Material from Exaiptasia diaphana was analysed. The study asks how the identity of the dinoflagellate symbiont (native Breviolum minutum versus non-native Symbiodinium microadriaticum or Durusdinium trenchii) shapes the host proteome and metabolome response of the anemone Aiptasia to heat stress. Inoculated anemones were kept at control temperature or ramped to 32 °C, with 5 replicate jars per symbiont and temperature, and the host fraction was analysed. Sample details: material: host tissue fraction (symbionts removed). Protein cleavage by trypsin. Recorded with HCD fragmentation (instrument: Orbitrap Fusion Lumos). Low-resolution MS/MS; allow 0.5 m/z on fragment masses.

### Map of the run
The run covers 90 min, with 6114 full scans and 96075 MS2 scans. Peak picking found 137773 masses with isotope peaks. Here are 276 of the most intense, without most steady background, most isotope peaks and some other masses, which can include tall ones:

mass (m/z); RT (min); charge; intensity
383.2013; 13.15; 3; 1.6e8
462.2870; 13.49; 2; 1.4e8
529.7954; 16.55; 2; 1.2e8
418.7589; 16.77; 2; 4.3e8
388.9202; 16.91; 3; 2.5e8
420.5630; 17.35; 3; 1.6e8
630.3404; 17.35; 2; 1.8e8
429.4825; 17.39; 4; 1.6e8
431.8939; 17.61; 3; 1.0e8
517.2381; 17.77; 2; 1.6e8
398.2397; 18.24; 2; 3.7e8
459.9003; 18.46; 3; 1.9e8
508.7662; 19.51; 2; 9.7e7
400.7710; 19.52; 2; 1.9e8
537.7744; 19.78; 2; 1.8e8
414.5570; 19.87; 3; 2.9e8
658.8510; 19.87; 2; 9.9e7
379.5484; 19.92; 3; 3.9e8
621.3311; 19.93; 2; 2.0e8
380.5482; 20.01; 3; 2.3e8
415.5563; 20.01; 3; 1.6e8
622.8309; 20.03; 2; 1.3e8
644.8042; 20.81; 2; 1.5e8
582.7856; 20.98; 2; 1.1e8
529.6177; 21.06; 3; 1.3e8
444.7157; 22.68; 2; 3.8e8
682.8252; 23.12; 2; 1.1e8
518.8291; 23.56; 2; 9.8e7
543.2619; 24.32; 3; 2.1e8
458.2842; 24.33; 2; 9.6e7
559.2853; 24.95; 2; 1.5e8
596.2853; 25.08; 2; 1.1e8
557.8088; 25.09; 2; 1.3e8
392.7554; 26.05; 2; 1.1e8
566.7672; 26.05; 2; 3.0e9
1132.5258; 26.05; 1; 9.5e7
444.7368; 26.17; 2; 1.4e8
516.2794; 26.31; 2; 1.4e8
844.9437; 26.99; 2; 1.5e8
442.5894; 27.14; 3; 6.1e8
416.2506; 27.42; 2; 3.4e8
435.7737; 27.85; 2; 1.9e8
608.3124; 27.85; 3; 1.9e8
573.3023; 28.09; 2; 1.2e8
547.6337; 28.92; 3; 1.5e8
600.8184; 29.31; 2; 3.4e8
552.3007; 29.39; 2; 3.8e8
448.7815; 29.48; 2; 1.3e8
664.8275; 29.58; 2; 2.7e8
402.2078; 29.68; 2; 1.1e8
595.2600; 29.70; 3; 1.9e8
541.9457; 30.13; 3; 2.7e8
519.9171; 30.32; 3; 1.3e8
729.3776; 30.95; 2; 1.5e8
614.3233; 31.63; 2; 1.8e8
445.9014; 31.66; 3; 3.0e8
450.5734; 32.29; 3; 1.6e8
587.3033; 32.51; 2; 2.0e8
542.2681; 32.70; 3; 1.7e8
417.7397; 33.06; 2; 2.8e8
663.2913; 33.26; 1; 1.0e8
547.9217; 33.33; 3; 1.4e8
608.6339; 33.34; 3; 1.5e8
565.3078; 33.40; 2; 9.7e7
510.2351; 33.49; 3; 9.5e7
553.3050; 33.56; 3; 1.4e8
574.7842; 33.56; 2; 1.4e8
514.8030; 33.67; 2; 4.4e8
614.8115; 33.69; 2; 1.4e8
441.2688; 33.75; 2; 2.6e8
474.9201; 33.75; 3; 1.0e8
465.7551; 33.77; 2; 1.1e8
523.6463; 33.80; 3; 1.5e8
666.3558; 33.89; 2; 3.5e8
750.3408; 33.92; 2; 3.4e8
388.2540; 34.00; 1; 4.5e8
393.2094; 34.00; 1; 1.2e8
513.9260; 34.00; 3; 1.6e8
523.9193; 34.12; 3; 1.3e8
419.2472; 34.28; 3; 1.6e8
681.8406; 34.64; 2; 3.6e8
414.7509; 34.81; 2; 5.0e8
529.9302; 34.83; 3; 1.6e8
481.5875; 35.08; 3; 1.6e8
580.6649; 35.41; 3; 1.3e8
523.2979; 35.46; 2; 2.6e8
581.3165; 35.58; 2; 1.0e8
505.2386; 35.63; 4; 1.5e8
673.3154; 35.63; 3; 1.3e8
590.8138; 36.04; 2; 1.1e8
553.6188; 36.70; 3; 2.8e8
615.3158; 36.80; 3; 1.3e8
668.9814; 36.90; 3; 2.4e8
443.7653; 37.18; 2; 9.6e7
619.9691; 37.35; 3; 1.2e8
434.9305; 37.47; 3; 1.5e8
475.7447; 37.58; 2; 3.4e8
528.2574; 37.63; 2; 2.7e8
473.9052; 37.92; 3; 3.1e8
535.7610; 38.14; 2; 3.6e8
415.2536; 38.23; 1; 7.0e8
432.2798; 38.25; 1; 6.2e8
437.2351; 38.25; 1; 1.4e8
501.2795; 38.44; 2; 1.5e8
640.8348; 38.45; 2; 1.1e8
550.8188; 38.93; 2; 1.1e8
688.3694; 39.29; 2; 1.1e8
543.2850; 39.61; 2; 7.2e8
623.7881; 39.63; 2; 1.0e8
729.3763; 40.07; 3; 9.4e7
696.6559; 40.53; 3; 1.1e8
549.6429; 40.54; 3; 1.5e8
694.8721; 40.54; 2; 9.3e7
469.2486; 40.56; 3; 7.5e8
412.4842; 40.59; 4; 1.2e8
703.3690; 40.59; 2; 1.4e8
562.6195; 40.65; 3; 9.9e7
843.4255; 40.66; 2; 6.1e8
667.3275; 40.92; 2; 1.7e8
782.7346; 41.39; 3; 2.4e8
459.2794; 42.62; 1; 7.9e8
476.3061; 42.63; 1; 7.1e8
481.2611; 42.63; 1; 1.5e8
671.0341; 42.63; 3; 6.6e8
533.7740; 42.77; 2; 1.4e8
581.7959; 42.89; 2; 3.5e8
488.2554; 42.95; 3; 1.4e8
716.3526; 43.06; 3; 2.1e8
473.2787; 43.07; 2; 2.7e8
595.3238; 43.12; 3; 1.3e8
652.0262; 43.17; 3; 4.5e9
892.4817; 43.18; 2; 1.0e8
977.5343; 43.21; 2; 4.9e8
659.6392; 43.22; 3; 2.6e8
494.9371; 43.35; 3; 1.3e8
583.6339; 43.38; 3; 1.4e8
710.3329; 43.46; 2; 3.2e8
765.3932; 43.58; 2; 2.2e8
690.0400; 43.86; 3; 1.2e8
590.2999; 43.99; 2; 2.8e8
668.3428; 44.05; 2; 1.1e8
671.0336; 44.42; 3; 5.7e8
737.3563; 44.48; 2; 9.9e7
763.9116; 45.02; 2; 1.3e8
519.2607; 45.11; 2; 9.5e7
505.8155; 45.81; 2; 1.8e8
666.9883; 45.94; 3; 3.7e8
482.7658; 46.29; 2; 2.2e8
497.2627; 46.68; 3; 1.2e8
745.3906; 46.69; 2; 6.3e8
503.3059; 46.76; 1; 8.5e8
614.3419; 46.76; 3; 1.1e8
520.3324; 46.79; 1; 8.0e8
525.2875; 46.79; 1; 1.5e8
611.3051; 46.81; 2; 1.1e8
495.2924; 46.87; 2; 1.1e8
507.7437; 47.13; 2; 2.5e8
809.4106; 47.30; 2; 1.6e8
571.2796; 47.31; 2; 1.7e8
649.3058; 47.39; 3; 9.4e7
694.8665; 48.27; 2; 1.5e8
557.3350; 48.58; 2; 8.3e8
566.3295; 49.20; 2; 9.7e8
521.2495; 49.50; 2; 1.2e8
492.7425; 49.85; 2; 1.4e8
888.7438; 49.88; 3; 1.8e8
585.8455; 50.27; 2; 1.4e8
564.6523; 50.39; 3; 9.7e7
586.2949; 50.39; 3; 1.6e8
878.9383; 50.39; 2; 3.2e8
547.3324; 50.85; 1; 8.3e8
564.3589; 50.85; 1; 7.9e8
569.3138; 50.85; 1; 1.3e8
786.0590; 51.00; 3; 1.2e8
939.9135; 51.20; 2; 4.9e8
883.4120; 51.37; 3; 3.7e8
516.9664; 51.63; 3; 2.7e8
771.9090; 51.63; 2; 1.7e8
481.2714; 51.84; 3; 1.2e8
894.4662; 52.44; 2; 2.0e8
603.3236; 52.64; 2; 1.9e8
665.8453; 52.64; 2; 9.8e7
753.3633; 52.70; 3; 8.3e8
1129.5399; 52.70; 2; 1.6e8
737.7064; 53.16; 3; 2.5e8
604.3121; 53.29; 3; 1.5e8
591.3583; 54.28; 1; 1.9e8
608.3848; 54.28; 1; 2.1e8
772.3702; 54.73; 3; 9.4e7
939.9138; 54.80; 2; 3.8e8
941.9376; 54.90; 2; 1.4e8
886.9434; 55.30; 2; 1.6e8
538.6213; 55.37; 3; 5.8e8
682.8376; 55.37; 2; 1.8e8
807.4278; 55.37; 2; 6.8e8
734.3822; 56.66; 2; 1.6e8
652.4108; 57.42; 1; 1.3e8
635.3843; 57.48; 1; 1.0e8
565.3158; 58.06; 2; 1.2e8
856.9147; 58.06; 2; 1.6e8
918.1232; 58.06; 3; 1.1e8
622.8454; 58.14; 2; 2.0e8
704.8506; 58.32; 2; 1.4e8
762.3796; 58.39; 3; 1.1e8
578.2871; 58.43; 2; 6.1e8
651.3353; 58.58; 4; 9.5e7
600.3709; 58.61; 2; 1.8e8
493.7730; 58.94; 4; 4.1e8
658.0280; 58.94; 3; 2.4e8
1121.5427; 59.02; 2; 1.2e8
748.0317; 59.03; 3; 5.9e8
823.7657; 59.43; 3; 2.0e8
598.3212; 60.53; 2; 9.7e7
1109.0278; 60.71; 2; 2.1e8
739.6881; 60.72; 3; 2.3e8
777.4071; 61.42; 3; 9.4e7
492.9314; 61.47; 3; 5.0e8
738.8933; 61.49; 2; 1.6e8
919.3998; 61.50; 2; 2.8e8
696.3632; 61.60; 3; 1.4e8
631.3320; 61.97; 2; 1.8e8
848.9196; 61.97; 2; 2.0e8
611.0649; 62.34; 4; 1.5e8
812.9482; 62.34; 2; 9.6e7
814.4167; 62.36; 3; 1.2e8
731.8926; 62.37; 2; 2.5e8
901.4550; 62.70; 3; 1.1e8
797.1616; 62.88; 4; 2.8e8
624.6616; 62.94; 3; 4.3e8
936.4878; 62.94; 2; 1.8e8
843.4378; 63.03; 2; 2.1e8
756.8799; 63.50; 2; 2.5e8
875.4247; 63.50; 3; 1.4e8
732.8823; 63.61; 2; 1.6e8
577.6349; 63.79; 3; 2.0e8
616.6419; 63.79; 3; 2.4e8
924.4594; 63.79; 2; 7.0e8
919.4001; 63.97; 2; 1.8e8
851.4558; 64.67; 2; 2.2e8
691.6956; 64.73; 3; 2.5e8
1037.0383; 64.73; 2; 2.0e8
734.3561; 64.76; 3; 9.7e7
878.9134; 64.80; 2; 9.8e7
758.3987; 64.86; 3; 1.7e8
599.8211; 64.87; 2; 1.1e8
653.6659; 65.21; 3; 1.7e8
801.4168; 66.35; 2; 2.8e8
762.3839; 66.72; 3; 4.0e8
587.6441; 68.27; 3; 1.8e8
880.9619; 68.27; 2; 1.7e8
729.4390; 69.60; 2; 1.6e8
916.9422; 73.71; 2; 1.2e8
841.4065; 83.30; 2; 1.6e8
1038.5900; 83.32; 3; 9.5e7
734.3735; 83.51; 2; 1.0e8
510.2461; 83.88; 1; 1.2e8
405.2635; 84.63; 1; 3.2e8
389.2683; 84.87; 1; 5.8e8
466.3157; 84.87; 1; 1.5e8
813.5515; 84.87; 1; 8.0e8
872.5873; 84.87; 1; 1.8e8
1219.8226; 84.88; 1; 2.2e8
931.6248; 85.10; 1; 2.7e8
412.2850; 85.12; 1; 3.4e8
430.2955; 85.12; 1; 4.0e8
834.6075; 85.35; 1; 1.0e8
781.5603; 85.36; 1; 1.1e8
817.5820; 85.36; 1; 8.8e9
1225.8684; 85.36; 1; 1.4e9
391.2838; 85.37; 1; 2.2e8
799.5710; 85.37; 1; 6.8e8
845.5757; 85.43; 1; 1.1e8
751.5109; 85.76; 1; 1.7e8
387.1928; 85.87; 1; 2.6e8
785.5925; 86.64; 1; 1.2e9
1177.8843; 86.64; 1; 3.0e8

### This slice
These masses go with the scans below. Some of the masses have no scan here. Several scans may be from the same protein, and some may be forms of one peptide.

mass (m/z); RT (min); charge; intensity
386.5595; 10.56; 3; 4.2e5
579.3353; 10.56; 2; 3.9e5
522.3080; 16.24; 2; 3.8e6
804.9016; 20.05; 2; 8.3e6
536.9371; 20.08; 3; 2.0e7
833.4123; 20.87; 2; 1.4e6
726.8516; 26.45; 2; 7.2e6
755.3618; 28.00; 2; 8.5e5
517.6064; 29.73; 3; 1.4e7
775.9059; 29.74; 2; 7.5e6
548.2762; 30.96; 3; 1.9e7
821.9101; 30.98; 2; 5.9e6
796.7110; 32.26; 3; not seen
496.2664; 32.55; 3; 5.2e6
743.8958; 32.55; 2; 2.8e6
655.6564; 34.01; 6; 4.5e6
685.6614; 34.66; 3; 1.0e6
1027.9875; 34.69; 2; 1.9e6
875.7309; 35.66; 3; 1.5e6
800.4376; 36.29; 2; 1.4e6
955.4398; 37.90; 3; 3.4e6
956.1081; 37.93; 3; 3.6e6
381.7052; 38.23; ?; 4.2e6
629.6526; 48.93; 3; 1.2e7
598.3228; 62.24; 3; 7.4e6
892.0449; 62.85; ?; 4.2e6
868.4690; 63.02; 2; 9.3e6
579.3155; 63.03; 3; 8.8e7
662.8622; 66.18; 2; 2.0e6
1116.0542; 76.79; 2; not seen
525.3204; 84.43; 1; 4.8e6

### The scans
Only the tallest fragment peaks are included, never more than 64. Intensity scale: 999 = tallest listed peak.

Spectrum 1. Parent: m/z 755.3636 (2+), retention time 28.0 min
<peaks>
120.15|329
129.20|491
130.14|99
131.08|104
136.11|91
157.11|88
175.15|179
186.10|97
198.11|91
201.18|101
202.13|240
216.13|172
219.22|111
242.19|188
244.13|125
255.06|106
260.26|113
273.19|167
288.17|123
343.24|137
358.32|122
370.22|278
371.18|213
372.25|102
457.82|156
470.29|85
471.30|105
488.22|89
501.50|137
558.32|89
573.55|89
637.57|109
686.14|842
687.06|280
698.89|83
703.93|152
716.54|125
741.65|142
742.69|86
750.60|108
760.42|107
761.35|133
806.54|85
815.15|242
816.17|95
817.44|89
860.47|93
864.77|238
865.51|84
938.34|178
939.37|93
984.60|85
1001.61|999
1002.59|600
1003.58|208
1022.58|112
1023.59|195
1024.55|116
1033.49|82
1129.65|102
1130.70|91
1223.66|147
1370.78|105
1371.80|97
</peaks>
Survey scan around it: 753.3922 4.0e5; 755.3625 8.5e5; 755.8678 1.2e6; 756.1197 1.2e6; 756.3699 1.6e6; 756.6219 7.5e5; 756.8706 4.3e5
Identified fragments: 175.15 = y1 +R; 760.42 = y7; 1022.58 = y9 +YV; 288.17 = b2 +(cam)-TE; 488.22 = b4 +TV; 157.11 = y1-H2O; 470.29 = b4-H2O; 131.08 = a1; 260.26 = a2; 136.11 = Imm-Y
Ranked matches:
- (cam)-TETVYVAQADAER (20%)
- TE(cam)TVYVAQADAER (10%)
Too few site-determining ions to place the modification firmly.

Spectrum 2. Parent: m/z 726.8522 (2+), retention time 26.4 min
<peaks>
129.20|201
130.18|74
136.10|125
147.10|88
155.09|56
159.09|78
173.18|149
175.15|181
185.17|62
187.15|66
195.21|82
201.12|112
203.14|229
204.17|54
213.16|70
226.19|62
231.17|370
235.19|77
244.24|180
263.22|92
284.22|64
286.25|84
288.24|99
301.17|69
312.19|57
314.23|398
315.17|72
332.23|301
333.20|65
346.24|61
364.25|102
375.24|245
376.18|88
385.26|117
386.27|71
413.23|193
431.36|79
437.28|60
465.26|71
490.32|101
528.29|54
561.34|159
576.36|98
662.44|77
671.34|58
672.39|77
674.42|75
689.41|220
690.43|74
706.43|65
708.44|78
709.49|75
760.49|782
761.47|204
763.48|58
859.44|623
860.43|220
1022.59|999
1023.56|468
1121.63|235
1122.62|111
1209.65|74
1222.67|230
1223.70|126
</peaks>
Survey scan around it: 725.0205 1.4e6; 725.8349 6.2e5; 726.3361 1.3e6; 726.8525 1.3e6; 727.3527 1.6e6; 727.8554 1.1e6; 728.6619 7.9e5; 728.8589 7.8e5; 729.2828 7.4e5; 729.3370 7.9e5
Identified fragments: 175.15 = y1 +R; 375.24 = y3 +AE; 490.32 = y4 +D; 561.34 = y5 +A; 689.41 = y6 +Q; 760.49 = y7 +A; 859.44 = y8 +V; 1022.59 = y9 +Y; 1121.63 = y10 +V; 1222.67 = y11 +T; 231.17 = b2 +TE; 332.23 = b3 +T; 431.36 = b4 +V; 286.25 = y2-H2O; 671.34 = y6-H2O; 672.39 = y6-NH3; 213.16 = b2-H2O; 314.23 = b3-H2O; 413.23 = b4-H2O; 576.36 = b5-H2O; 203.14 = a2; 136.10 = Imm-Y; 376.18 = y3 13C; 690.43 = y6 13C; 761.47 = y7 13C; 860.43 = y8 13C; 1023.56 = y9 13C; 1122.62 = y10 13C; 1223.70 = y11 13C
Ranked matches:
- TETVYVAQADAER (99%)

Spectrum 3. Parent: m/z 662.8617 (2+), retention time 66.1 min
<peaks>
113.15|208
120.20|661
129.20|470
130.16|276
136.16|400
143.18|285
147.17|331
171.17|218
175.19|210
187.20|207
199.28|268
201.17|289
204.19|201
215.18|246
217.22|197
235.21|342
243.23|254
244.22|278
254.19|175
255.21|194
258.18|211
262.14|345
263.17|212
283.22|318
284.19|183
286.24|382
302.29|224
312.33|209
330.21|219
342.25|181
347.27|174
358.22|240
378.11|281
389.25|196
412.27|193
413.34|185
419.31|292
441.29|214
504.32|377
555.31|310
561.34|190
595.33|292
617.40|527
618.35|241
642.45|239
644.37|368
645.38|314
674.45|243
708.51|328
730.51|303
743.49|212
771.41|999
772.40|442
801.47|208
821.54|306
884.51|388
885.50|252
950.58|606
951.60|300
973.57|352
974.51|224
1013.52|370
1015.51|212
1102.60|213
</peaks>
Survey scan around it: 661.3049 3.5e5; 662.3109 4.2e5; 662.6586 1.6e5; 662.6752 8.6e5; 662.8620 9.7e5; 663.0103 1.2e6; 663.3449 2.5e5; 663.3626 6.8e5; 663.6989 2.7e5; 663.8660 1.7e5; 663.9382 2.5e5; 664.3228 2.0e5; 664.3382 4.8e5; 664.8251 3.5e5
Identified fragments: 147.17 = y1 +K; 595.33 = y5; 708.51 = y6 +L; 821.54 = y7 +I; 950.58 = y8 +E; 262.14 = b2 +(cam)-M(ox)G; 504.32 = b4 +IE; 617.40 = b5 +I; 730.51 = b6 +L; 129.20 = y1-H2O; 243.23 = y2-NH3; 244.22 = b2-H2O; 347.27 = a3; 120.20 = Imm-F; 618.35 = b5 13C; 951.60 = y8 13C
Ranked matches:
- (cam)-M(ox)GIEILSFTIK (70%)

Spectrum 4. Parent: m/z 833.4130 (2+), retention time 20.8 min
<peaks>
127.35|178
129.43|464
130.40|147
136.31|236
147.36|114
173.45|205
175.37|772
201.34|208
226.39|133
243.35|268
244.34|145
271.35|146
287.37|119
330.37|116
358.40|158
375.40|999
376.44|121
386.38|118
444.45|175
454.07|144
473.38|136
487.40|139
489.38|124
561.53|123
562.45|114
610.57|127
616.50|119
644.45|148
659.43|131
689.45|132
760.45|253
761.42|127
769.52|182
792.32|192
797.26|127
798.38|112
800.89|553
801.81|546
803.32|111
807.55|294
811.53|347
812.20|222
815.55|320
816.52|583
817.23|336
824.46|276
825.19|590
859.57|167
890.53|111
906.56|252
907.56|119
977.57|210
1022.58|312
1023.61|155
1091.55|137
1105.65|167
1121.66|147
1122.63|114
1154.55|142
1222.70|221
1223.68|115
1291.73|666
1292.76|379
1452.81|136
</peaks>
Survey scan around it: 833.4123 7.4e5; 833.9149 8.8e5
Compared with scan 2, this peptide measures about 213.12 Da heavier. Recurring here: scan 2's y1, y3, y6, y7, y8, y9, y10 and y11. Moved by the same mass: that scan's b2 to 444.45 (b3 here), b4 to 644.45 (b5 here).
Identified fragments: 175.37 = y1 +R; 375.40 = y3 +AE; 689.45 = y6 +QAD; 760.45 = y7 +A; 859.57 = y8 +V; 1022.58 = y9 +Y; 1121.66 = y10 +V; 1222.70 = y11 +T; 1452.81 = y13 +TE; 444.45 = b3 +(cam)-RTE; 644.45 = b5 +TV; 807.55 = b6 +Y; 906.56 = b7 +V; 454.07 = b7++; 977.57 = b8 +A; 489.38 = b8++; 1105.65 = b9 +Q; 1291.73 = b11 +AD; 473.38 = y4-NH3; 616.50 = a5; 561.53 = y10++ or y5; 824.46 = p-H2O++; 136.31 = Imm-Y; 376.44 = y3 13C; 761.42 = y7 13C; 907.56 = b7 13C; 1023.61 = y9 13C; 1122.63 = y10 13C; 1223.68 = y11 13C; 1292.76 = b11 13C
Ranked matches:
- (cam)-RTETVYVAQADAER (80%)

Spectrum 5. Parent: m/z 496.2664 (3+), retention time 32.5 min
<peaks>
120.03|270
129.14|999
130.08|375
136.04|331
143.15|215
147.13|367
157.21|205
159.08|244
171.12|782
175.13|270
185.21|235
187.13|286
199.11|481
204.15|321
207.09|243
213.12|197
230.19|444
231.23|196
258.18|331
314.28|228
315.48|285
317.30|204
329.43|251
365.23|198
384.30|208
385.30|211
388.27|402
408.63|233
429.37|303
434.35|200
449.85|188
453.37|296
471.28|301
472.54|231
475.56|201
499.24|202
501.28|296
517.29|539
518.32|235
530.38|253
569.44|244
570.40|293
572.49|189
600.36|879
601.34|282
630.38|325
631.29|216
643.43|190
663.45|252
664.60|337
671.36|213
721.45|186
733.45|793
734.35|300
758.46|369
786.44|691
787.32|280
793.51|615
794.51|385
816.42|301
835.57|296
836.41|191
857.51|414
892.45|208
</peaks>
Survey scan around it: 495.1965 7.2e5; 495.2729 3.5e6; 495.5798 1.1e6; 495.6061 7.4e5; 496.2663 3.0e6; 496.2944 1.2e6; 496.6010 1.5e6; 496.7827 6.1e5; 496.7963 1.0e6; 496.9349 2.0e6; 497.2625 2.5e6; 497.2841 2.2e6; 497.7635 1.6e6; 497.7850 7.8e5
Identified fragments: 147.13 = y1 +K; 204.15 = y2 +G; 317.30 = y3 +I; 388.27 = y4 +A; 517.29 = y5 +E; 630.38 = y6 +I; 816.42 = y8 +DA; 408.63 = y8++; 157.21 = b3++ +RVG; 384.30 = b4 +A; 471.28 = b5 +S; 600.36 = b6 +E; 671.36 = b7 +A; 786.44 = b8 +D; 857.51 = b9 +A; 429.37 = b9++; 187.13 = y2-NH3; 129.14 = a1 or y1-H2O; 518.32 = y5 13C; 601.34 = b6 13C; 787.32 = b8 13C
Ranked matches:
- RVGASEADAIEAIGK (99%)

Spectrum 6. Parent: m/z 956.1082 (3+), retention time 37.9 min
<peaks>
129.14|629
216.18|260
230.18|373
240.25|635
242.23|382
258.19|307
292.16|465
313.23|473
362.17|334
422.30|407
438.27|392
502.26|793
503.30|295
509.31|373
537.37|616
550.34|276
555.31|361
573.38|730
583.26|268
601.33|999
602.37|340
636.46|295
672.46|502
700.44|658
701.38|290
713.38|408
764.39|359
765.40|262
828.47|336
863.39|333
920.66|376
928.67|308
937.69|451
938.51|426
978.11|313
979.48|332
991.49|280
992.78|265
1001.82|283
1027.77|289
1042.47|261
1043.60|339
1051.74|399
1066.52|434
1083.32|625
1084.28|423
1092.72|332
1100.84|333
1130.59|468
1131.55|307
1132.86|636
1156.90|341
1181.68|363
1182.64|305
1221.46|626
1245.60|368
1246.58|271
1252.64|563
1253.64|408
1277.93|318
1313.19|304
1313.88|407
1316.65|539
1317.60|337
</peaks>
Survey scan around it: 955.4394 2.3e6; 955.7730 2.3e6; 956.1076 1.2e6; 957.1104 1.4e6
Identified fragments: 422.30 = y3 +M(ox)QK; 550.34 = y4 +Q; 713.38 = y5 +Y; 828.47 = y6 +D; 1043.60 = y8 +SK; 1130.59 = y9 +S; 1245.60 = y10 +D; 1316.65 = y11 +A; 1001.82 = y17++; 129.14 = y1-H2O or b2++; 1131.55 = y9 13C; 1246.58 = y10 13C; 1317.60 = y11 13C
Ranked matches:
- QKMDVVYQTQTN(deam)IADSSKDYQM(ox)QK (40%)
- QKMDVVYQTQ(deam)TNIADSSKDYQM(ox)QK (25%)
- QKMDVVYQ(deam)TQTNIADSSKDYQM(ox)QK (25%)
Too few site-determining ions to place the modification firmly.

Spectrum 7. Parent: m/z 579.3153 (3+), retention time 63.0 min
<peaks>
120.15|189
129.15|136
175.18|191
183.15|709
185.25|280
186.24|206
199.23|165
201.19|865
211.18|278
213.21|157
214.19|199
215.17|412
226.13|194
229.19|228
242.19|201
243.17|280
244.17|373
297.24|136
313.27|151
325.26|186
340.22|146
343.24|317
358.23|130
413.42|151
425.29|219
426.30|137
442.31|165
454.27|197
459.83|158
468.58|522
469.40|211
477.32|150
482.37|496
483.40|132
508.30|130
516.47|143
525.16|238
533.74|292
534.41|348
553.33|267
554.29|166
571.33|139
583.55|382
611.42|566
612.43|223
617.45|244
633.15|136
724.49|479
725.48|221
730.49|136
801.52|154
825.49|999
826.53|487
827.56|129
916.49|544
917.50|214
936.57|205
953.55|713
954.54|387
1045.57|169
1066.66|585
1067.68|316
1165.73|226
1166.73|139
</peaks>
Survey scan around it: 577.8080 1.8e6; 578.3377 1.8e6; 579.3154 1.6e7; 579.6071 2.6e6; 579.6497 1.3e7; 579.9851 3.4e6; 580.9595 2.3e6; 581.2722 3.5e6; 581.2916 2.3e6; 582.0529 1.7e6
Identified fragments: 175.18 = y1 +R; 425.29 = y3 +HL; 213.21 = y3++; 482.37 = y4 +G; 611.42 = y5 +E; 724.49 = y6 +L; 825.49 = y7 +T; 413.42 = y7++; 953.55 = y8 +Q; 477.32 = y8++; 1066.66 = y9 +L; 533.74 = y9++; 1165.73 = y10 +V; 583.55 = y10++; 633.15 = y11++ +V; 229.19 = b2 +EV; 358.23 = b3 +E; 571.33 = b5 +NV; 936.57 = y8-NH3; 211.18 = b2-H2O; 340.22 = b3-H2O; 454.27 = b4-H2O; 553.33 = b5-H2O; 201.19 = a2; 483.40 = y4 13C; 612.43 = y5 13C; 725.48 = y6 13C; 826.53 = y7 13C; 954.54 = y8 13C; 1067.68 = y9 13C; 1166.73 = y10 13C
Ranked matches:
- EVENVVLQTLEGHLR (99%)

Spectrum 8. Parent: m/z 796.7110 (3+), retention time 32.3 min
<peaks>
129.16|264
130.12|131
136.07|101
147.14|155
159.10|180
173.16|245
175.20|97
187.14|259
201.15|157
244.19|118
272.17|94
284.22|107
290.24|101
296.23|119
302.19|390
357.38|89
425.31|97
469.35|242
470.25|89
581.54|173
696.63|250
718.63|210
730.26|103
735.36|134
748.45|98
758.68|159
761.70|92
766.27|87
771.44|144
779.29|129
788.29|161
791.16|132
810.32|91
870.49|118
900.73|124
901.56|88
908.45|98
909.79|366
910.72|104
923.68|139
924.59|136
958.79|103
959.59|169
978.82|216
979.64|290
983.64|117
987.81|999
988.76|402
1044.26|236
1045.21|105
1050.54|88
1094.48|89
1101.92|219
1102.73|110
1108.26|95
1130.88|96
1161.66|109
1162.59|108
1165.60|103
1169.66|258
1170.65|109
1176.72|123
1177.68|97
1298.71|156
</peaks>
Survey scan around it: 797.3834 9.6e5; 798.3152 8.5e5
Identified fragments: 147.14 = y1 +K; 1161.66 = y10; 581.54 = y10++; 909.79 = y16++; 987.81 = y18++ +GV; 1044.26 = y19++ +I; 1101.92 = y20++ +D; 187.14 = b2 +DA; 302.19 = b3 +D; 771.44 = b8; 1298.71 = b13; 129.16 = y1-H2O; 284.22 = b3-H2O; 159.10 = a2
Ranked matches:
- DADIGVAEANRDAGIREAEC(cam)QK (90%)

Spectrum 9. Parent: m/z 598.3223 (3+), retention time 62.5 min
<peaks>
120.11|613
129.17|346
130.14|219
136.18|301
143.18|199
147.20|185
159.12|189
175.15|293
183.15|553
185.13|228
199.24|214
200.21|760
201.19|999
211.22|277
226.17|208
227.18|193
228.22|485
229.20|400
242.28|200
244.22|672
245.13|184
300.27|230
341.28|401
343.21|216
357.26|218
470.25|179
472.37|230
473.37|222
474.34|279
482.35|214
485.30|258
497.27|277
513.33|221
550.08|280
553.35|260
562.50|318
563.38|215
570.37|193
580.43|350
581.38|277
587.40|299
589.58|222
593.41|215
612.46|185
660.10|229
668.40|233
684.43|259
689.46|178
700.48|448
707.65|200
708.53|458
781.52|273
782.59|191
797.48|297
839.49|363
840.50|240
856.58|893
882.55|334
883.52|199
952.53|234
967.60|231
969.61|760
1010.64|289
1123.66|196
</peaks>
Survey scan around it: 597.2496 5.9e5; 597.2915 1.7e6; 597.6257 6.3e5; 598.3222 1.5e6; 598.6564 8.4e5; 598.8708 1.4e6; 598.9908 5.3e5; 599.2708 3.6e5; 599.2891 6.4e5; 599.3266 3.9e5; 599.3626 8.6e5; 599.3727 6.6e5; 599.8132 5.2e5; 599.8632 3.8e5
Compared with scan 7, this peptide measures about 57.02 Da heavier. Recurring here: that scan's y1. Shifted by that mass: scan 7's y3 to 482.35, y5 to 668.40, y6 to 781.52, y7 to 882.55, y8 to 1010.64.
Identified fragments: 175.15 = y1 +R; 482.35 = y3 +H(cam)L; 668.40 = y5 +EG; 781.52 = y6 +L; 882.55 = y7 +T; 1010.64 = y8 +Q; 1123.66 = y9 +L; 562.50 = y9++; 472.37 = b4; 211.22 = b2-H2O; 201.19 = a2; 553.35 = b5-H2O or y9-H2O++; 883.52 = y7 13C
Ranked matches:
- EVENVVLQTLEGH(cam)LR (55%)
- EVENVVLQTLE(cam)GHLR (20%)
Too few site-determining ions to place the modification firmly.

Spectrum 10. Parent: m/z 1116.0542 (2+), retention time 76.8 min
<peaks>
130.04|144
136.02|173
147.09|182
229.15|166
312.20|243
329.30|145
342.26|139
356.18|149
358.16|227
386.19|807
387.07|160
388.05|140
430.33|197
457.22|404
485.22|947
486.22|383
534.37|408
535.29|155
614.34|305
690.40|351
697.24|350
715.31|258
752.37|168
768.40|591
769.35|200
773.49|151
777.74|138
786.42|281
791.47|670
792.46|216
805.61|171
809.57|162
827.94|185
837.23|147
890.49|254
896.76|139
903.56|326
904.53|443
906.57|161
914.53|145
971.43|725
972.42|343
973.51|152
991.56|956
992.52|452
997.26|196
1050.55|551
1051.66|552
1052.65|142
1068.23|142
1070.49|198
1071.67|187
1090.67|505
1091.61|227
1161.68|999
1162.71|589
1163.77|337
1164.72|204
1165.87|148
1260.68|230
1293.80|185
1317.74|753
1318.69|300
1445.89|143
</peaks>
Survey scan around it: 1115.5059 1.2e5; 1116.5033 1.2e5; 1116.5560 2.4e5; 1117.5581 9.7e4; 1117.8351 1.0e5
Identified fragments: 147.09 = y1 +K; 534.37 = y4 +C(cam)QV; 690.40 = y6 +GV; 791.47 = y7 +T; 890.49 = y8 +V; 991.56 = y9 +T; 1090.67 = y10 +V; 1161.68 = y11 +A; 1260.68 = y12 +V; 1317.74 = y13 +G; 1445.89 = y14 +Q; 809.57 = y16++ +TA; 386.19 = b3 +C(pyrocam)EL; 485.22 = b4 +V; 614.34 = b5 +E; 715.31 = b6 +T; 786.42 = b7 +A; 914.53 = b8 +Q; 971.43 = b9 +G; 1070.49 = b10 +V; 130.04 = y1-NH3; 229.15 = y2-NH3; 356.18 = y3-H2O; 773.49 = y7-H2O; 697.24 = b6-H2O; 768.40 = b7-H2O; 358.16 = a3; 457.22 = a4; 387.07 = b3 13C; 486.22 = b4 13C; 535.29 = y4 13C; 769.35 = b7-H2O 13C; 792.46 = y7 13C; 972.42 = b9 13C; 992.52 = y9 13C; 1091.61 = y10 13C; 1162.71 = y11 13C; 1318.69 = y13 13C
Ranked matches:
- C(pyrocam)ELVETAQGVAVTVTGVC(cam)QVK (70%)

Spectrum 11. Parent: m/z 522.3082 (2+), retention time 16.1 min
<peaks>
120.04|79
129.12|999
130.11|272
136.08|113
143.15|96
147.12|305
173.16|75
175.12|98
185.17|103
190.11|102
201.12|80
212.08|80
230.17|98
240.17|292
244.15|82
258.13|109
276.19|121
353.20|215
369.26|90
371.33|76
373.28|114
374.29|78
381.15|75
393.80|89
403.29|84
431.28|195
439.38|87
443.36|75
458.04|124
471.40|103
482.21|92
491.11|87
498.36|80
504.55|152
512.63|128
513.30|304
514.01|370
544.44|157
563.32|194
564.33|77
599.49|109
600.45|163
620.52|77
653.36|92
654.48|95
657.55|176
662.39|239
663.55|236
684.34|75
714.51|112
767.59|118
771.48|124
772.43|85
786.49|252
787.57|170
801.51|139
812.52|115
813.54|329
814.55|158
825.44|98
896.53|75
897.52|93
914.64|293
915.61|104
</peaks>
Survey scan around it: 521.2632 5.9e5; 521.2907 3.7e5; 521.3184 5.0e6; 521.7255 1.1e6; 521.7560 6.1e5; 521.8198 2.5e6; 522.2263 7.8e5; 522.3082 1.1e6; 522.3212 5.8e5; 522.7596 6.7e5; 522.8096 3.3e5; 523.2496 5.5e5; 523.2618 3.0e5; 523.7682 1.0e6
Identified fragments: 147.12 = y1 +K; 431.28 = y4 +ANV; 544.44 = y5 +I; 657.55 = y6 +L; 786.49 = y7 +E; 393.80 = y7++; 914.64 = y8 +K; 458.04 = y8++; 258.13 = b2 +EK; 684.34 = b6; 897.52 = b8 +NV; 129.12 = y1-H2O; 896.53 = y8-H2O; 240.17 = b2-H2O; 369.26 = b3-H2O; 482.21 = b4-H2O; 230.17 = a2; 513.30 = p-H2O++; 915.61 = y8 13C
Ranked matches:
- EKELIANVK (99%)

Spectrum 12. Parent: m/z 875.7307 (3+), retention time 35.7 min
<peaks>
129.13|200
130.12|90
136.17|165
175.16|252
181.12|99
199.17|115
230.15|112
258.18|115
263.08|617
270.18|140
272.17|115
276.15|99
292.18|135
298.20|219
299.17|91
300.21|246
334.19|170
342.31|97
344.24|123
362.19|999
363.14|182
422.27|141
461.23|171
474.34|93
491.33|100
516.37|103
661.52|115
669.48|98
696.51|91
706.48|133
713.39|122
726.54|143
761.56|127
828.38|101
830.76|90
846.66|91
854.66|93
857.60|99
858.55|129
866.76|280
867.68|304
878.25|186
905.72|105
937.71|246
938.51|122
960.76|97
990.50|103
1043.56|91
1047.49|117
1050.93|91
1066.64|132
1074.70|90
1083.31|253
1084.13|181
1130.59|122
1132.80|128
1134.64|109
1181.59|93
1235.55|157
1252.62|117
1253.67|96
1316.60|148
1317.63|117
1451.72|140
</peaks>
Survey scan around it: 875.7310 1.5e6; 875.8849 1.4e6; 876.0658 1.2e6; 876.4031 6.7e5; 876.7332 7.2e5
Identified fragments: 422.27 = y3 +M(ox)QK; 713.39 = y5 +YQ; 828.38 = y6 +D; 1043.56 = y8 +SK; 1130.59 = y9 +S; 1316.60 = y11 +AD; 937.71 = y16++; 1083.31 = y18++ +YQ; 1132.80 = y19++ +V; 263.08 = b2 +M(ox)D; 362.19 = b3 +V; 461.23 = b4 +V; 129.13 = y1-H2O; 258.18 = y2-NH3; 706.48 = y12-H2O++; 344.24 = b3-H2O; 334.19 = a3; 136.17 = Imm-Y; 363.14 = b3 13C; 1317.63 = y11 13C
Ranked matches:
- M(ox)DVVYQTQTNIADSSKDYQM(ox)QK (90%)

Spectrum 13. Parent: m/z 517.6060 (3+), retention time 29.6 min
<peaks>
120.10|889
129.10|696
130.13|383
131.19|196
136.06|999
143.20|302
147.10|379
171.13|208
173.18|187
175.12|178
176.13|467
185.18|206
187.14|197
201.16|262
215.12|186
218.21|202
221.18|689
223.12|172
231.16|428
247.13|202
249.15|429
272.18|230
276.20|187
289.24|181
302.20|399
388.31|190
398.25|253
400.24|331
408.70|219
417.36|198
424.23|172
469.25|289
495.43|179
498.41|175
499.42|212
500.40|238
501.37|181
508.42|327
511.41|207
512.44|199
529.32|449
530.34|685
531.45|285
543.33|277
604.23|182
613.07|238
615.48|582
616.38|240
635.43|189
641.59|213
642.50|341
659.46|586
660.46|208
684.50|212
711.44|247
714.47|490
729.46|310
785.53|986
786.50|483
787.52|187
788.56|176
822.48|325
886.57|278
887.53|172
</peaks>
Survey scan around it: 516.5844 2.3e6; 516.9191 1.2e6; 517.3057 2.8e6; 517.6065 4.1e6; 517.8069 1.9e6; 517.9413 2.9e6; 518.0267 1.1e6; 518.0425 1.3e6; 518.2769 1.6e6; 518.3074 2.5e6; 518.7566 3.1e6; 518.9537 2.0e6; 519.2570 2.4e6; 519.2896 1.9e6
Identified fragments: 147.10 = y1 +K; 218.21 = y2 +A; 289.24 = y3 +A; 417.36 = y4 +Q; 530.34 = y5 +L; 659.46 = y6 +E; 822.48 = y7 +Y; 400.24 = b4; 529.32 = b5 +E; 642.50 = b6 +L; 729.46 = b7 +S; 511.41 = b9++ +YE; 129.10 = y1-H2O; 272.18 = y3-NH3; 711.44 = b7-H2O; 136.06 = Imm-Y; 531.45 = y5 13C; 660.46 = y6 13C
Ranked matches:
- KAEAELSYELQAAK (99%)

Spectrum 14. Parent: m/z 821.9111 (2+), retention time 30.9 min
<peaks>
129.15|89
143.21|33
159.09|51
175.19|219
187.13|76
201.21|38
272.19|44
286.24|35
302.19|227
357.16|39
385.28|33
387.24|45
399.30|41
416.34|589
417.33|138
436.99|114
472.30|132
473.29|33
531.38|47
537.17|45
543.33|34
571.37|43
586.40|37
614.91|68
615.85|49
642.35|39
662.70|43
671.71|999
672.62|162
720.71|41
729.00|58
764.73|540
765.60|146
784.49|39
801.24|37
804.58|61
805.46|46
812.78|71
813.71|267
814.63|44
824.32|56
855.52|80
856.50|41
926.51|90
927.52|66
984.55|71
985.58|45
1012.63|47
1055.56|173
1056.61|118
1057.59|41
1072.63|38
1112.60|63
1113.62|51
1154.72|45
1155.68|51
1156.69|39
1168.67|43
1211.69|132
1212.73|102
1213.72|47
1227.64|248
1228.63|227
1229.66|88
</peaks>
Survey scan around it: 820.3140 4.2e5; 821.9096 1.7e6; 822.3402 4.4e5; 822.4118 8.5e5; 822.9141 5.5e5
Against scan 8, this peptide measures about 745.30 Da lighter. Recurring here: scan 8's b2 and b3. Moved by the same mass, divided by the ion's charge: that scan's y10 to 416.34 (y4 here), y19++ to 671.71 (y13++ here), y20++ to 729.00 (y14++ here).
Identified fragments: 175.19 = y1 +R; 416.34 = y4 +AGI; 531.38 = y5 +D; 436.99 = y8++ +ANR; 1072.63 = y10 +AE; 586.40 = y11++ +V; 671.71 = y13++ +IG; 729.00 = y14++ +D; 764.73 = y15++ +A; 187.13 = b2 +DA; 302.19 = b3 +D; 472.30 = b5 +IG; 571.37 = b6 +V; 642.35 = b7 +A; 1112.60 = b11; 1227.64 = b12 +D; 399.30 = y4-NH3; 784.49 = y7-NH3; 855.52 = y8-NH3; 984.55 = y9-NH3; 1055.56 = y10-NH3; 1154.72 = y11-NH3; 1211.69 = y12-NH3; 159.09 = a2; 387.24 = a4; 543.33 = a6; 417.33 = y4 13C; 473.29 = b5 13C; 856.50 = y8-NH3 13C; 985.58 = y9-NH3 13C; 1056.61 = y10-NH3 13C; 1113.62 = b11 13C; 1212.73 = y12-NH3 13C
Ranked matches:
- DADIGVAEANRDAGIR (99%)

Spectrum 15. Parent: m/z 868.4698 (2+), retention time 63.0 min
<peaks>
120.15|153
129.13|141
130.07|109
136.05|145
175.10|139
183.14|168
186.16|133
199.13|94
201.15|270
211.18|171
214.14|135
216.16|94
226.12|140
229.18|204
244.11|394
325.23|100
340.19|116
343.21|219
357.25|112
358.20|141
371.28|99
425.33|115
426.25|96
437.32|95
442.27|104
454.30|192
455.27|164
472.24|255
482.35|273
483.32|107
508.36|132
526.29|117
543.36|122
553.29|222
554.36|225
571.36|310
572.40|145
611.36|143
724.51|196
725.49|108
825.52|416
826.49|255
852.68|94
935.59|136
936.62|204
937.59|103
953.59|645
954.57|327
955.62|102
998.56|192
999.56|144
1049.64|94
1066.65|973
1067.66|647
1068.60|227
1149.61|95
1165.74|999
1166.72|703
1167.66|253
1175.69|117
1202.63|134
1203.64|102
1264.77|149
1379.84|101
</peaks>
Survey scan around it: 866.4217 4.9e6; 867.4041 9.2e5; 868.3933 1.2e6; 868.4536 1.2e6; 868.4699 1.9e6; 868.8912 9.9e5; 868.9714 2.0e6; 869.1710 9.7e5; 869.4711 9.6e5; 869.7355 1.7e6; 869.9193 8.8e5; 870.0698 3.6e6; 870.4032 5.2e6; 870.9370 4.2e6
The same neutral mass as scan 7, in a different charge state and at about the same time. Shared peaks include that scan's y3, y4, y5, y6, y7, y8, y9 and y10.
Identified fragments: 175.10 = y1 +R; 425.33 = y3 +HL; 482.35 = y4 +G; 611.36 = y5 +E; 724.51 = y6 +L; 825.52 = y7 +T; 953.59 = y8 +Q; 1066.65 = y9 +L; 1165.74 = y10 +V; 1264.77 = y11 +V; 229.18 = b2 +EV; 358.20 = b3 +E; 472.24 = b4 +N; 571.36 = b5 +V; 935.59 = y8-H2O; 1049.64 = y9-NH3; 211.18 = b2-H2O; 340.19 = b3-H2O; 454.30 = b4-H2O; 553.29 = b5-H2O; 554.36 = b5-NH3; 201.15 = a2; 543.36 = a5; 483.32 = y4 13C; 572.40 = b5 13C; 725.49 = y6 13C; 826.49 = y7 13C; 954.57 = y8 13C; 1067.66 = y9 13C; 1166.72 = y10 13C
Ranked matches:
- EVENVVLQTLEGHLR (99%)

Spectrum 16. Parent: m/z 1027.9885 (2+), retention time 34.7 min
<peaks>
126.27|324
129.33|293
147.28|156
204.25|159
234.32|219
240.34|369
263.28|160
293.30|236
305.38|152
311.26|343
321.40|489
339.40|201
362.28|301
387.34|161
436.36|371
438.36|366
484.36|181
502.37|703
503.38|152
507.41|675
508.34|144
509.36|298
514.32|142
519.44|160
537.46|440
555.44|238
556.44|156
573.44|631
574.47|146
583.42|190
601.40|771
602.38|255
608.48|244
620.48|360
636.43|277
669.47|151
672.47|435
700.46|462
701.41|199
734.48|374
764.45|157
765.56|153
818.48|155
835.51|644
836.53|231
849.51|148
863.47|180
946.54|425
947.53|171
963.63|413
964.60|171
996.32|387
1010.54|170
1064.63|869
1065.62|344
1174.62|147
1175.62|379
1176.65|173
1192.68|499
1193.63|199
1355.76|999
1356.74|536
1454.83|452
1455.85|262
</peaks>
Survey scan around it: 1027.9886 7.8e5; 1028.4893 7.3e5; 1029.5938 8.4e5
Identified fragments: 147.28 = y1 +K; 234.32 = y2 +S; 321.40 = y3 +S; 436.36 = y4 +D; 507.41 = y5 +A; 620.48 = y6 +I; 734.48 = y7 +N; 835.51 = y8 +T; 963.63 = y9 +Q; 1064.63 = y10 +T; 1192.68 = y11 +Q; 1355.76 = y12 +Y; 1454.83 = y13 +V; 240.34 = b2 +(pyro)-QK; 387.34 = b3 +M(ox); 502.37 = b4 +D; 601.40 = b5 +V; 700.46 = b6 +V; 863.47 = b7 +Y; 818.48 = y8-NH3; 1174.62 = y11-H2O; 669.47 = y12-H2O++; 484.36 = b4-H2O; 583.42 = b5-H2O; 573.44 = a5; 672.47 = a6; 503.38 = b4 13C; 508.34 = y5 13C; 602.38 = b5 13C; 701.41 = b6 13C; 836.53 = y8 13C; 964.60 = y9 13C; 1065.62 = y10 13C; 1193.63 = y11 13C; 1356.74 = y12 13C; 1455.85 = y13 13C
Ranked matches:
- (pyro)-QKM(ox)DVVYQTQTNIADSSK (99%)

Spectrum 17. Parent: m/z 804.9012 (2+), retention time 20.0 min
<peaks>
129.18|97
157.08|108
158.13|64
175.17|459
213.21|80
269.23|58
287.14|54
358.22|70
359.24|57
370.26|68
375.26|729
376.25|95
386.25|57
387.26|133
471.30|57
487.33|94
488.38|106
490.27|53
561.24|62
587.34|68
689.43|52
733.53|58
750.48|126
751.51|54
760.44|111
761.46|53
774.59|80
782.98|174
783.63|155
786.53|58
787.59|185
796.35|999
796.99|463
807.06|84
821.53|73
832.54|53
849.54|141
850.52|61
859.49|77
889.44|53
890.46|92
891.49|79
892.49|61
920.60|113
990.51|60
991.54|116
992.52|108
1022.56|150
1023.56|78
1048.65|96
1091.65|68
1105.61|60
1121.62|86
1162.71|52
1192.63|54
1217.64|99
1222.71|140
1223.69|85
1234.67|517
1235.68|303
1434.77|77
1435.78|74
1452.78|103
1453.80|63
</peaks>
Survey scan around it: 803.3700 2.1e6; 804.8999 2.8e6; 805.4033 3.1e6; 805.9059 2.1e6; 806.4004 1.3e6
Against scan 2, the neutral mass is about 156.10 Da heavier. Shared peaks include scan 2's y3, y4, y6, y7, y8, y9, y10 and y11. Moved by the same mass: scan 2's b2 to 387.26 (b3 here), b3 to 488.38 (b4 here), b4 to 587.34 (b5 here).
Identified fragments: 175.17 = y1 +R; 375.26 = y3 +AE; 490.27 = y4 +D; 689.43 = y6 +QA; 760.44 = y7 +A; 859.49 = y8 +V; 1022.56 = y9 +Y; 1121.62 = y10 +V; 1222.71 = y11 +T; 1452.78 = y13 +TE; 387.26 = b3 +RTE; 488.38 = b4 +T; 587.34 = b5 +V; 750.48 = b6 +Y; 849.54 = b7 +V; 920.60 = b8 +A; 1048.65 = b9 +Q; 1234.67 = b11 +AD; 287.14 = y2-NH3; 358.22 = y3-NH3; 370.26 = b3-NH3; 471.30 = b4-NH3; 733.53 = b6-NH3; 832.54 = b7-NH3; 1217.64 = b11-NH3; 129.18 = a1; 821.53 = a7; 1091.65 = a10; 796.35 = p-H2O++; 376.25 = y3 13C; 751.51 = b6 13C; 761.46 = y7 13C; 850.52 = b7 13C; 1023.56 = y9 13C; 1223.69 = y11 13C; 1235.68 = b11 13C; 1453.80 = y13 13C
Ranked matches:
- RTETVYVAQADAER (99%)

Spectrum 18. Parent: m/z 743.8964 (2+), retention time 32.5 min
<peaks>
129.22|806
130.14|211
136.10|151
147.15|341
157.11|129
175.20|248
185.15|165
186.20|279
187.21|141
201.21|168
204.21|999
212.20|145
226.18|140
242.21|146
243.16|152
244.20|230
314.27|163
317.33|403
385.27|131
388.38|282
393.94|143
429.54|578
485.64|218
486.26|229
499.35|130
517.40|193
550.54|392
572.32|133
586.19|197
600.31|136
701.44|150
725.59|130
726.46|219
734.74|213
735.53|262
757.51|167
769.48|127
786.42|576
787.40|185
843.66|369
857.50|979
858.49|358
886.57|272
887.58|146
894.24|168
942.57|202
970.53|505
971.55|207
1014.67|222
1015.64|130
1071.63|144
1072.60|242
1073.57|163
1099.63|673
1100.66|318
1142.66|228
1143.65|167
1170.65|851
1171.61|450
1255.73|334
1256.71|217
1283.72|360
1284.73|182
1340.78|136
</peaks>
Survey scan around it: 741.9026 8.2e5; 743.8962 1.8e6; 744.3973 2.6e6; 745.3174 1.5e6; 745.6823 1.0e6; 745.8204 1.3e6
Same neutral mass as scan 5, at another charge and at about the same time. The peaks in common include scan 5's b8, b9, b9++, y1, y2, y3, y4 and y5.
Identified fragments: 147.15 = y1 +K; 204.21 = y2 +G; 317.33 = y3 +I; 388.38 = y4 +A; 517.40 = y5 +E; 701.44 = y7 +AI; 887.58 = y9 +AD; 600.31 = b6; 786.42 = b8 +AD; 393.94 = b8++; 857.50 = b9 +A; 429.54 = b9++; 970.53 = b10 +I; 1099.63 = b11 +E; 550.54 = b11++; 1170.65 = b12 +A; 1283.72 = b13 +I; 1340.78 = b14 +G; 186.20 = y2-H2O; 499.35 = y5-H2O; 769.48 = b8-NH3; 129.22 = a1; 572.32 = a6; 942.57 = a10; 1071.63 = a11; 1142.66 = a12; 787.40 = b8 13C; 858.49 = b9 13C; 971.55 = b10 13C; 1100.66 = b11 13C; 1171.61 = b12 13C; 1284.73 = b13 13C
Ranked matches:
- RVGASEADAIEAIGK (99%)

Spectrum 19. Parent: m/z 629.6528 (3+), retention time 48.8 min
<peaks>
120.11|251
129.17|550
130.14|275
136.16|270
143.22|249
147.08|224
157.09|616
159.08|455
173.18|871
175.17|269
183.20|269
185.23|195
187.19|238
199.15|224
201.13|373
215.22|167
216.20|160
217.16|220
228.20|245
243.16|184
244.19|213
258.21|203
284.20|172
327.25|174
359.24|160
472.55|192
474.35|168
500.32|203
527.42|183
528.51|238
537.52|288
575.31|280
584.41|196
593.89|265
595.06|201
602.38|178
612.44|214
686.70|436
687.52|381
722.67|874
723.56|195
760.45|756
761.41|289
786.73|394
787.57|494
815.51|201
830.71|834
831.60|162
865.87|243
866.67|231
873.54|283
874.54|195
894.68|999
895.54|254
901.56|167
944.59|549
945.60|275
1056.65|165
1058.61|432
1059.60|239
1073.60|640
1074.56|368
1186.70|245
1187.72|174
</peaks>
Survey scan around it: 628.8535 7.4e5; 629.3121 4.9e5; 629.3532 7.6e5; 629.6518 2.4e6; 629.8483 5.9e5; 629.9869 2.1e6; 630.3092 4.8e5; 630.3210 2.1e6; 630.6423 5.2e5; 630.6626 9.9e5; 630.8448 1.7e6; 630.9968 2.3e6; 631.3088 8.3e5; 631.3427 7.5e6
Identified fragments: 175.17 = y1 +R; 575.31 = y5; 760.45 = y7 +GK; 873.54 = y8 +I; 944.59 = y9 +A; 1073.60 = y10 +E; 537.52 = y10++; 1186.70 = y11 +I; 593.89 = y11++; 686.70 = y13++ +DA; 722.67 = y14++ +A; 786.73 = y15++ +E; 830.71 = y16++ +S; 865.87 = y17++ +A; 894.68 = y18++ +G; 157.09 = b2 +VG; 228.20 = b3 +A; 528.51 = y10-H2O++; 129.17 = a2; 761.41 = y7 13C; 874.54 = y8 13C; 945.60 = y9 13C; 1074.56 = y10 13C; 1187.72 = y11 13C
Ranked matches:
- VGASEADAIEAIGKAEAER (99%)

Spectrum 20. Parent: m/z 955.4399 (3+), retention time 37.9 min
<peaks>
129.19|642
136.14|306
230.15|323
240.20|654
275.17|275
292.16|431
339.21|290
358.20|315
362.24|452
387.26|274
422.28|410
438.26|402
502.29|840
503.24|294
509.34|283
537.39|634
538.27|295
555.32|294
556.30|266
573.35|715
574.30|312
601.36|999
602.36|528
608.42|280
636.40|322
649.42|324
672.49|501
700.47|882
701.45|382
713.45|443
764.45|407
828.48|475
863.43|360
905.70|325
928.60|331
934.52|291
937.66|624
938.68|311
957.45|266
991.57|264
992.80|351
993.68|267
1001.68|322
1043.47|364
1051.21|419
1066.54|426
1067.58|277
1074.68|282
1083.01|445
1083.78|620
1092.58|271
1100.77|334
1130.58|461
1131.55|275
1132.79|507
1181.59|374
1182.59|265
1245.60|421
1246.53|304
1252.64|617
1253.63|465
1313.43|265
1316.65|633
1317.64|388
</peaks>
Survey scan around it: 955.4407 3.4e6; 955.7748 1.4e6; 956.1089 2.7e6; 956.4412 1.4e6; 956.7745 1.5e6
Against scan 16, the neutral mass is about 809.34 Da heavier. Recurring here: that scan's b2, b3, b4, b5, b6 and b7. Moved by the same mass: scan 16's y2 to 1043.47 (y8 here), y3 to 1130.58 (y9 here), y4 to 1245.60 (y10 here), y5 to 1316.65 (y11 here).
Identified fragments: 275.17 = y2 +QK; 422.28 = y3 +M(ox); 713.45 = y5 +YQ; 828.48 = y6 +D; 1043.47 = y8 +SK; 1130.58 = y9 +S; 1245.60 = y10 +D; 1316.65 = y11 +A; 937.66 = y16++; 1001.68 = y17++ +Q; 1083.01 = y18++ +Y; 1132.79 = y19++ +V; 1313.43 = y22++ +M(ox)DV; 240.20 = b2 +(pyro)-QK; 387.26 = b3 +M(ox); 502.29 = b4 +D; 601.36 = b5 +V; 700.47 = b6 +V; 863.43 = b7 +Y; 991.57 = b8 +Q; 1092.58 = b9 +T; 129.19 = y1-H2O; 136.14 = Imm-Y; 503.24 = b4 13C; 602.36 = b5 13C; 701.45 = b6 13C; 1131.55 = y9 13C; 1246.53 = y10 13C; 1317.64 = y11 13C
Ranked matches:
- (pyro)-QKM(ox)DVVYQTQTNIADSSKDYQM(ox)QK (99%)

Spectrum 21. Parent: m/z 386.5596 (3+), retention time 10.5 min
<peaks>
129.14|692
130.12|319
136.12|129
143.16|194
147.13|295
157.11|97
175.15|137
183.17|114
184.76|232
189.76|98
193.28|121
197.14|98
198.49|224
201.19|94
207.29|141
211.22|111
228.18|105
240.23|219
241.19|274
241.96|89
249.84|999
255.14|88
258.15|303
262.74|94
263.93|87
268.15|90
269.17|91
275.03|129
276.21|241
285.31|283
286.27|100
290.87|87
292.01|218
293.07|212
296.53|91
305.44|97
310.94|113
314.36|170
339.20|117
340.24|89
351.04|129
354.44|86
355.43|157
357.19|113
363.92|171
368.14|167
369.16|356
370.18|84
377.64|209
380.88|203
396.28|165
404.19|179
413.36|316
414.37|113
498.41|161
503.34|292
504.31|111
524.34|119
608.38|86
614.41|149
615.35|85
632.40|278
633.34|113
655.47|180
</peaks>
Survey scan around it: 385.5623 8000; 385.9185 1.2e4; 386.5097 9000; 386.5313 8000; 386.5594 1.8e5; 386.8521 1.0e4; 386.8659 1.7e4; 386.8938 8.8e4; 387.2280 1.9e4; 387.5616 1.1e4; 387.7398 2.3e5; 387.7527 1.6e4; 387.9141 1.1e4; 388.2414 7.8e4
Identified fragments: 147.13 = y1 +K; 276.21 = y2 +E; 404.19 = y3 +Q; 503.34 = y4 +V; 632.40 = y5 +E; 285.31 = b2 +RK; 413.36 = b3 +Q; 655.47 = b5 +IE; 396.28 = b3-NH3; 129.14 = a1 or y1-H2O; 414.37 = b3 13C; 504.31 = y4 13C; 633.34 = y5 13C
Ranked matches:
- RKQIEVQEK (99%)

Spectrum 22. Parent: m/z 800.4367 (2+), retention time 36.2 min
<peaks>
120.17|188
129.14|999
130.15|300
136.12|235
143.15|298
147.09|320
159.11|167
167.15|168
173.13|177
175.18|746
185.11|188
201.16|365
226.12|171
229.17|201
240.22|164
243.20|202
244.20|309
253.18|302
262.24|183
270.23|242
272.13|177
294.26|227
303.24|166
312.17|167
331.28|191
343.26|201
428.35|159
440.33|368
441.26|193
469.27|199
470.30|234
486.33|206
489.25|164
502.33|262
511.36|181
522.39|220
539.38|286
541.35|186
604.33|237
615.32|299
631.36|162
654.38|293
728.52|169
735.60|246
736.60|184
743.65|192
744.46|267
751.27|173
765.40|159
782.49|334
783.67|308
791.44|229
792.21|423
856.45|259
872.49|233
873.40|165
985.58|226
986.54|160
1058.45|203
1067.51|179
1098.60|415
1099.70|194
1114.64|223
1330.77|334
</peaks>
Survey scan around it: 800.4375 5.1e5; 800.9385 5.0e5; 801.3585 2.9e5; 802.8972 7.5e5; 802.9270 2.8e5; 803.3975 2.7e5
Identified fragments: 175.18 = y1 +R; 502.33 = y4 +VVE; 631.36 = y5 +E; 744.46 = y6 +I; 872.49 = y7 +Q; 985.58 = y8 +I; 1114.64 = y9 +E; 1330.77 = y11 +SE; 270.23 = b2 +IR; 486.33 = b4 +SE; 615.32 = b5 +E; 728.52 = b6 +I; 856.45 = b7 +Q; 1098.60 = b9 +IE; 253.18 = b2-NH3; 469.27 = b4-NH3; 791.44 = p-H2O++; 873.40 = y7 13C; 986.54 = y8 13C; 1099.70 = b9 13C
Ranked matches:
- IRSEEIQIEVVER (99%)

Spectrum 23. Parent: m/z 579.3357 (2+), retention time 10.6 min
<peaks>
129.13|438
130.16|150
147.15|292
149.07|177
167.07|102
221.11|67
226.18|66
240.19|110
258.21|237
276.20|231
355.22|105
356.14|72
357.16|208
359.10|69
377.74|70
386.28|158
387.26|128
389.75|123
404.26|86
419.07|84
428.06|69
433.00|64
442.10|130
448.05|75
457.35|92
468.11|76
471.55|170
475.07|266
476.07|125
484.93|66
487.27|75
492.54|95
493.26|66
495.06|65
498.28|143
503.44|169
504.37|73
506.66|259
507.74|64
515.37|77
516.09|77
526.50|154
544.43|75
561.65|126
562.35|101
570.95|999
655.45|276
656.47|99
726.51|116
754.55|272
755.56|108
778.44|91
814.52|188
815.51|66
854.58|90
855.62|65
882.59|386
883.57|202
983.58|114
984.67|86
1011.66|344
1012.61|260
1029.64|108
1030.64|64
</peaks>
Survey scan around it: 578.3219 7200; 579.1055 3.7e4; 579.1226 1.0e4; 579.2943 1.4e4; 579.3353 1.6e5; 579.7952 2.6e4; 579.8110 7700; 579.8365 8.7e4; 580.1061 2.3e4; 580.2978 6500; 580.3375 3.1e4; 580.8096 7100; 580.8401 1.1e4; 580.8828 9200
Same neutral mass as scan 21, at another charge and at about the same time. The peaks in common include scan 21's b5, y1, y2, y3 and y4.
Identified fragments: 147.15 = y1 +K; 276.20 = y2 +E; 404.26 = y3 +Q; 503.44 = y4 +V; 526.50 = b4; 655.45 = b5 +E; 754.55 = b6 +V; 882.59 = b7 +Q; 1011.66 = b8 +E; 258.21 = y2-H2O; 386.28 = y3-H2O; 983.58 = y8-H2O; 129.13 = a1; 726.51 = a6; 854.58 = a7; 504.37 = y4 13C; 656.47 = b5 13C; 755.56 = b6 13C; 883.57 = b7 13C; 984.67 = y8-H2O 13C; 1012.61 = b8 13C
Ranked matches:
- RKQIEVQEK (98%)

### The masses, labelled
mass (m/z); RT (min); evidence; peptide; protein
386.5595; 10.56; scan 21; RKQIEVQEK; Band 7 domain-containing protein (A0A913WYE1)
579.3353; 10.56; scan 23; RKQIEVQEK; Band 7 domain-containing protein (A0A913WYE1)
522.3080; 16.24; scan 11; EKELIANVK; Band 7 domain-containing protein (A0A913WYE1)
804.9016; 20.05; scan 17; RTETVYVAQADAER; Band 7 domain-containing protein (A0A913WYE1)
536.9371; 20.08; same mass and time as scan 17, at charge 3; RTETVYVAQADAER; Band 7 domain-containing protein (A0A913WYE1)
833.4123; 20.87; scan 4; (cam)-RTETVYVAQADAER (uncertain); Band 7 domain-containing protein (A0A913WYE1), if the peptide is right
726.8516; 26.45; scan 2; TETVYVAQADAER; Band 7 domain-containing protein (A0A913WYE1)
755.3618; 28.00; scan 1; (cam)-TETVYVAQADAER (only a guess); Band 7 domain-containing protein (A0A913WYE1), if the peptide is right
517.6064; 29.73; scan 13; KAEAELSYELQAAK; Band 7 domain-containing protein (A0A913WYE1)
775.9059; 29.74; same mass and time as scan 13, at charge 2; KAEAELSYELQAAK; Band 7 domain-containing protein (A0A913WYE1)
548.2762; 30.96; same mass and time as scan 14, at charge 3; DADIGVAEANRDAGIR; Band 7 domain-containing protein (A0A913WYE1)
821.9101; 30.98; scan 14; DADIGVAEANRDAGIR; Band 7 domain-containing protein (A0A913WYE1)
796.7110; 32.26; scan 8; DADIGVAEANRDAGIREAEC(cam)QK; Band 7 domain-containing protein (A0A913WYE1)
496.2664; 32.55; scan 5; RVGASEADAIEAIGK; Band 7 domain-containing protein (A0A913WYE1)
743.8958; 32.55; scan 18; RVGASEADAIEAIGK; Band 7 domain-containing protein (A0A913WYE1)
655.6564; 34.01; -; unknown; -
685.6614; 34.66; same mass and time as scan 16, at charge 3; (pyro)-QKM(ox)DVVYQTQTNIADSSK; Band 7 domain-containing protein (A0A913WYE1)
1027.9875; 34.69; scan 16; (pyro)-QKM(ox)DVVYQTQTNIADSSK; Band 7 domain-containing protein (A0A913WYE1)
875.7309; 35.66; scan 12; M(ox)DVVYQTQTNIADSSKDYQM(ox)QK; Band 7 domain-containing protein (A0A913WYE1)
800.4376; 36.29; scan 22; IRSEEIQIEVVER; Band 7 domain-containing protein (A0A913WYE1)
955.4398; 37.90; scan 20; (pyro)-QKM(ox)DVVYQTQTNIADSSKDYQM(ox)QK; Band 7 domain-containing protein (A0A913WYE1)
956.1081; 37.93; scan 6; QKMDVVYQTQTN(deam)IADSSKDYQM(ox)QK (site uncertain); Band 7 domain-containing protein (A0A913WYE1)
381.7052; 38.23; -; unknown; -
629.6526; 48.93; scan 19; VGASEADAIEAIGKAEAER; Band 7 domain-containing protein (A0A913WYE1)
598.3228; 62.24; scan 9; EVENVVLQTLEGH(cam)LR (uncertain); Band 7 domain-containing protein (A0A913WYE1), if the peptide is right
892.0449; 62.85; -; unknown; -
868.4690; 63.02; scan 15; EVENVVLQTLEGHLR; Band 7 domain-containing protein (A0A913WYE1)
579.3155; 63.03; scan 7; EVENVVLQTLEGHLR; Band 7 domain-containing protein (A0A913WYE1)
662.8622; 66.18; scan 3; (cam)-M(ox)GIEILSFTIK (uncertain); Band 7 domain-containing protein (A0A913WYE1), if the peptide is right
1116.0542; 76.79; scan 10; C(pyrocam)ELVETAQGVAVTVTGVC(cam)QVK (uncertain); Band 7 domain-containing protein (A0A913WYE1), if the peptide is right
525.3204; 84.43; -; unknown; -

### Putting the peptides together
- Scans 2, 5, 6, 7, 8, 11, 12, 13, 14, 15, 16, 17, 18, 19, 20, 21, 22 and 23: 14 peptides of Band 7 domain-containing protein (A0A913WYE1). These scans cover residues 98-112, 178-223, 234-247, 252-273, 279-287, 305-318 and 321-340 of its 427 residues. Scans 1, 3, 4, 9 and 10 may belong here too.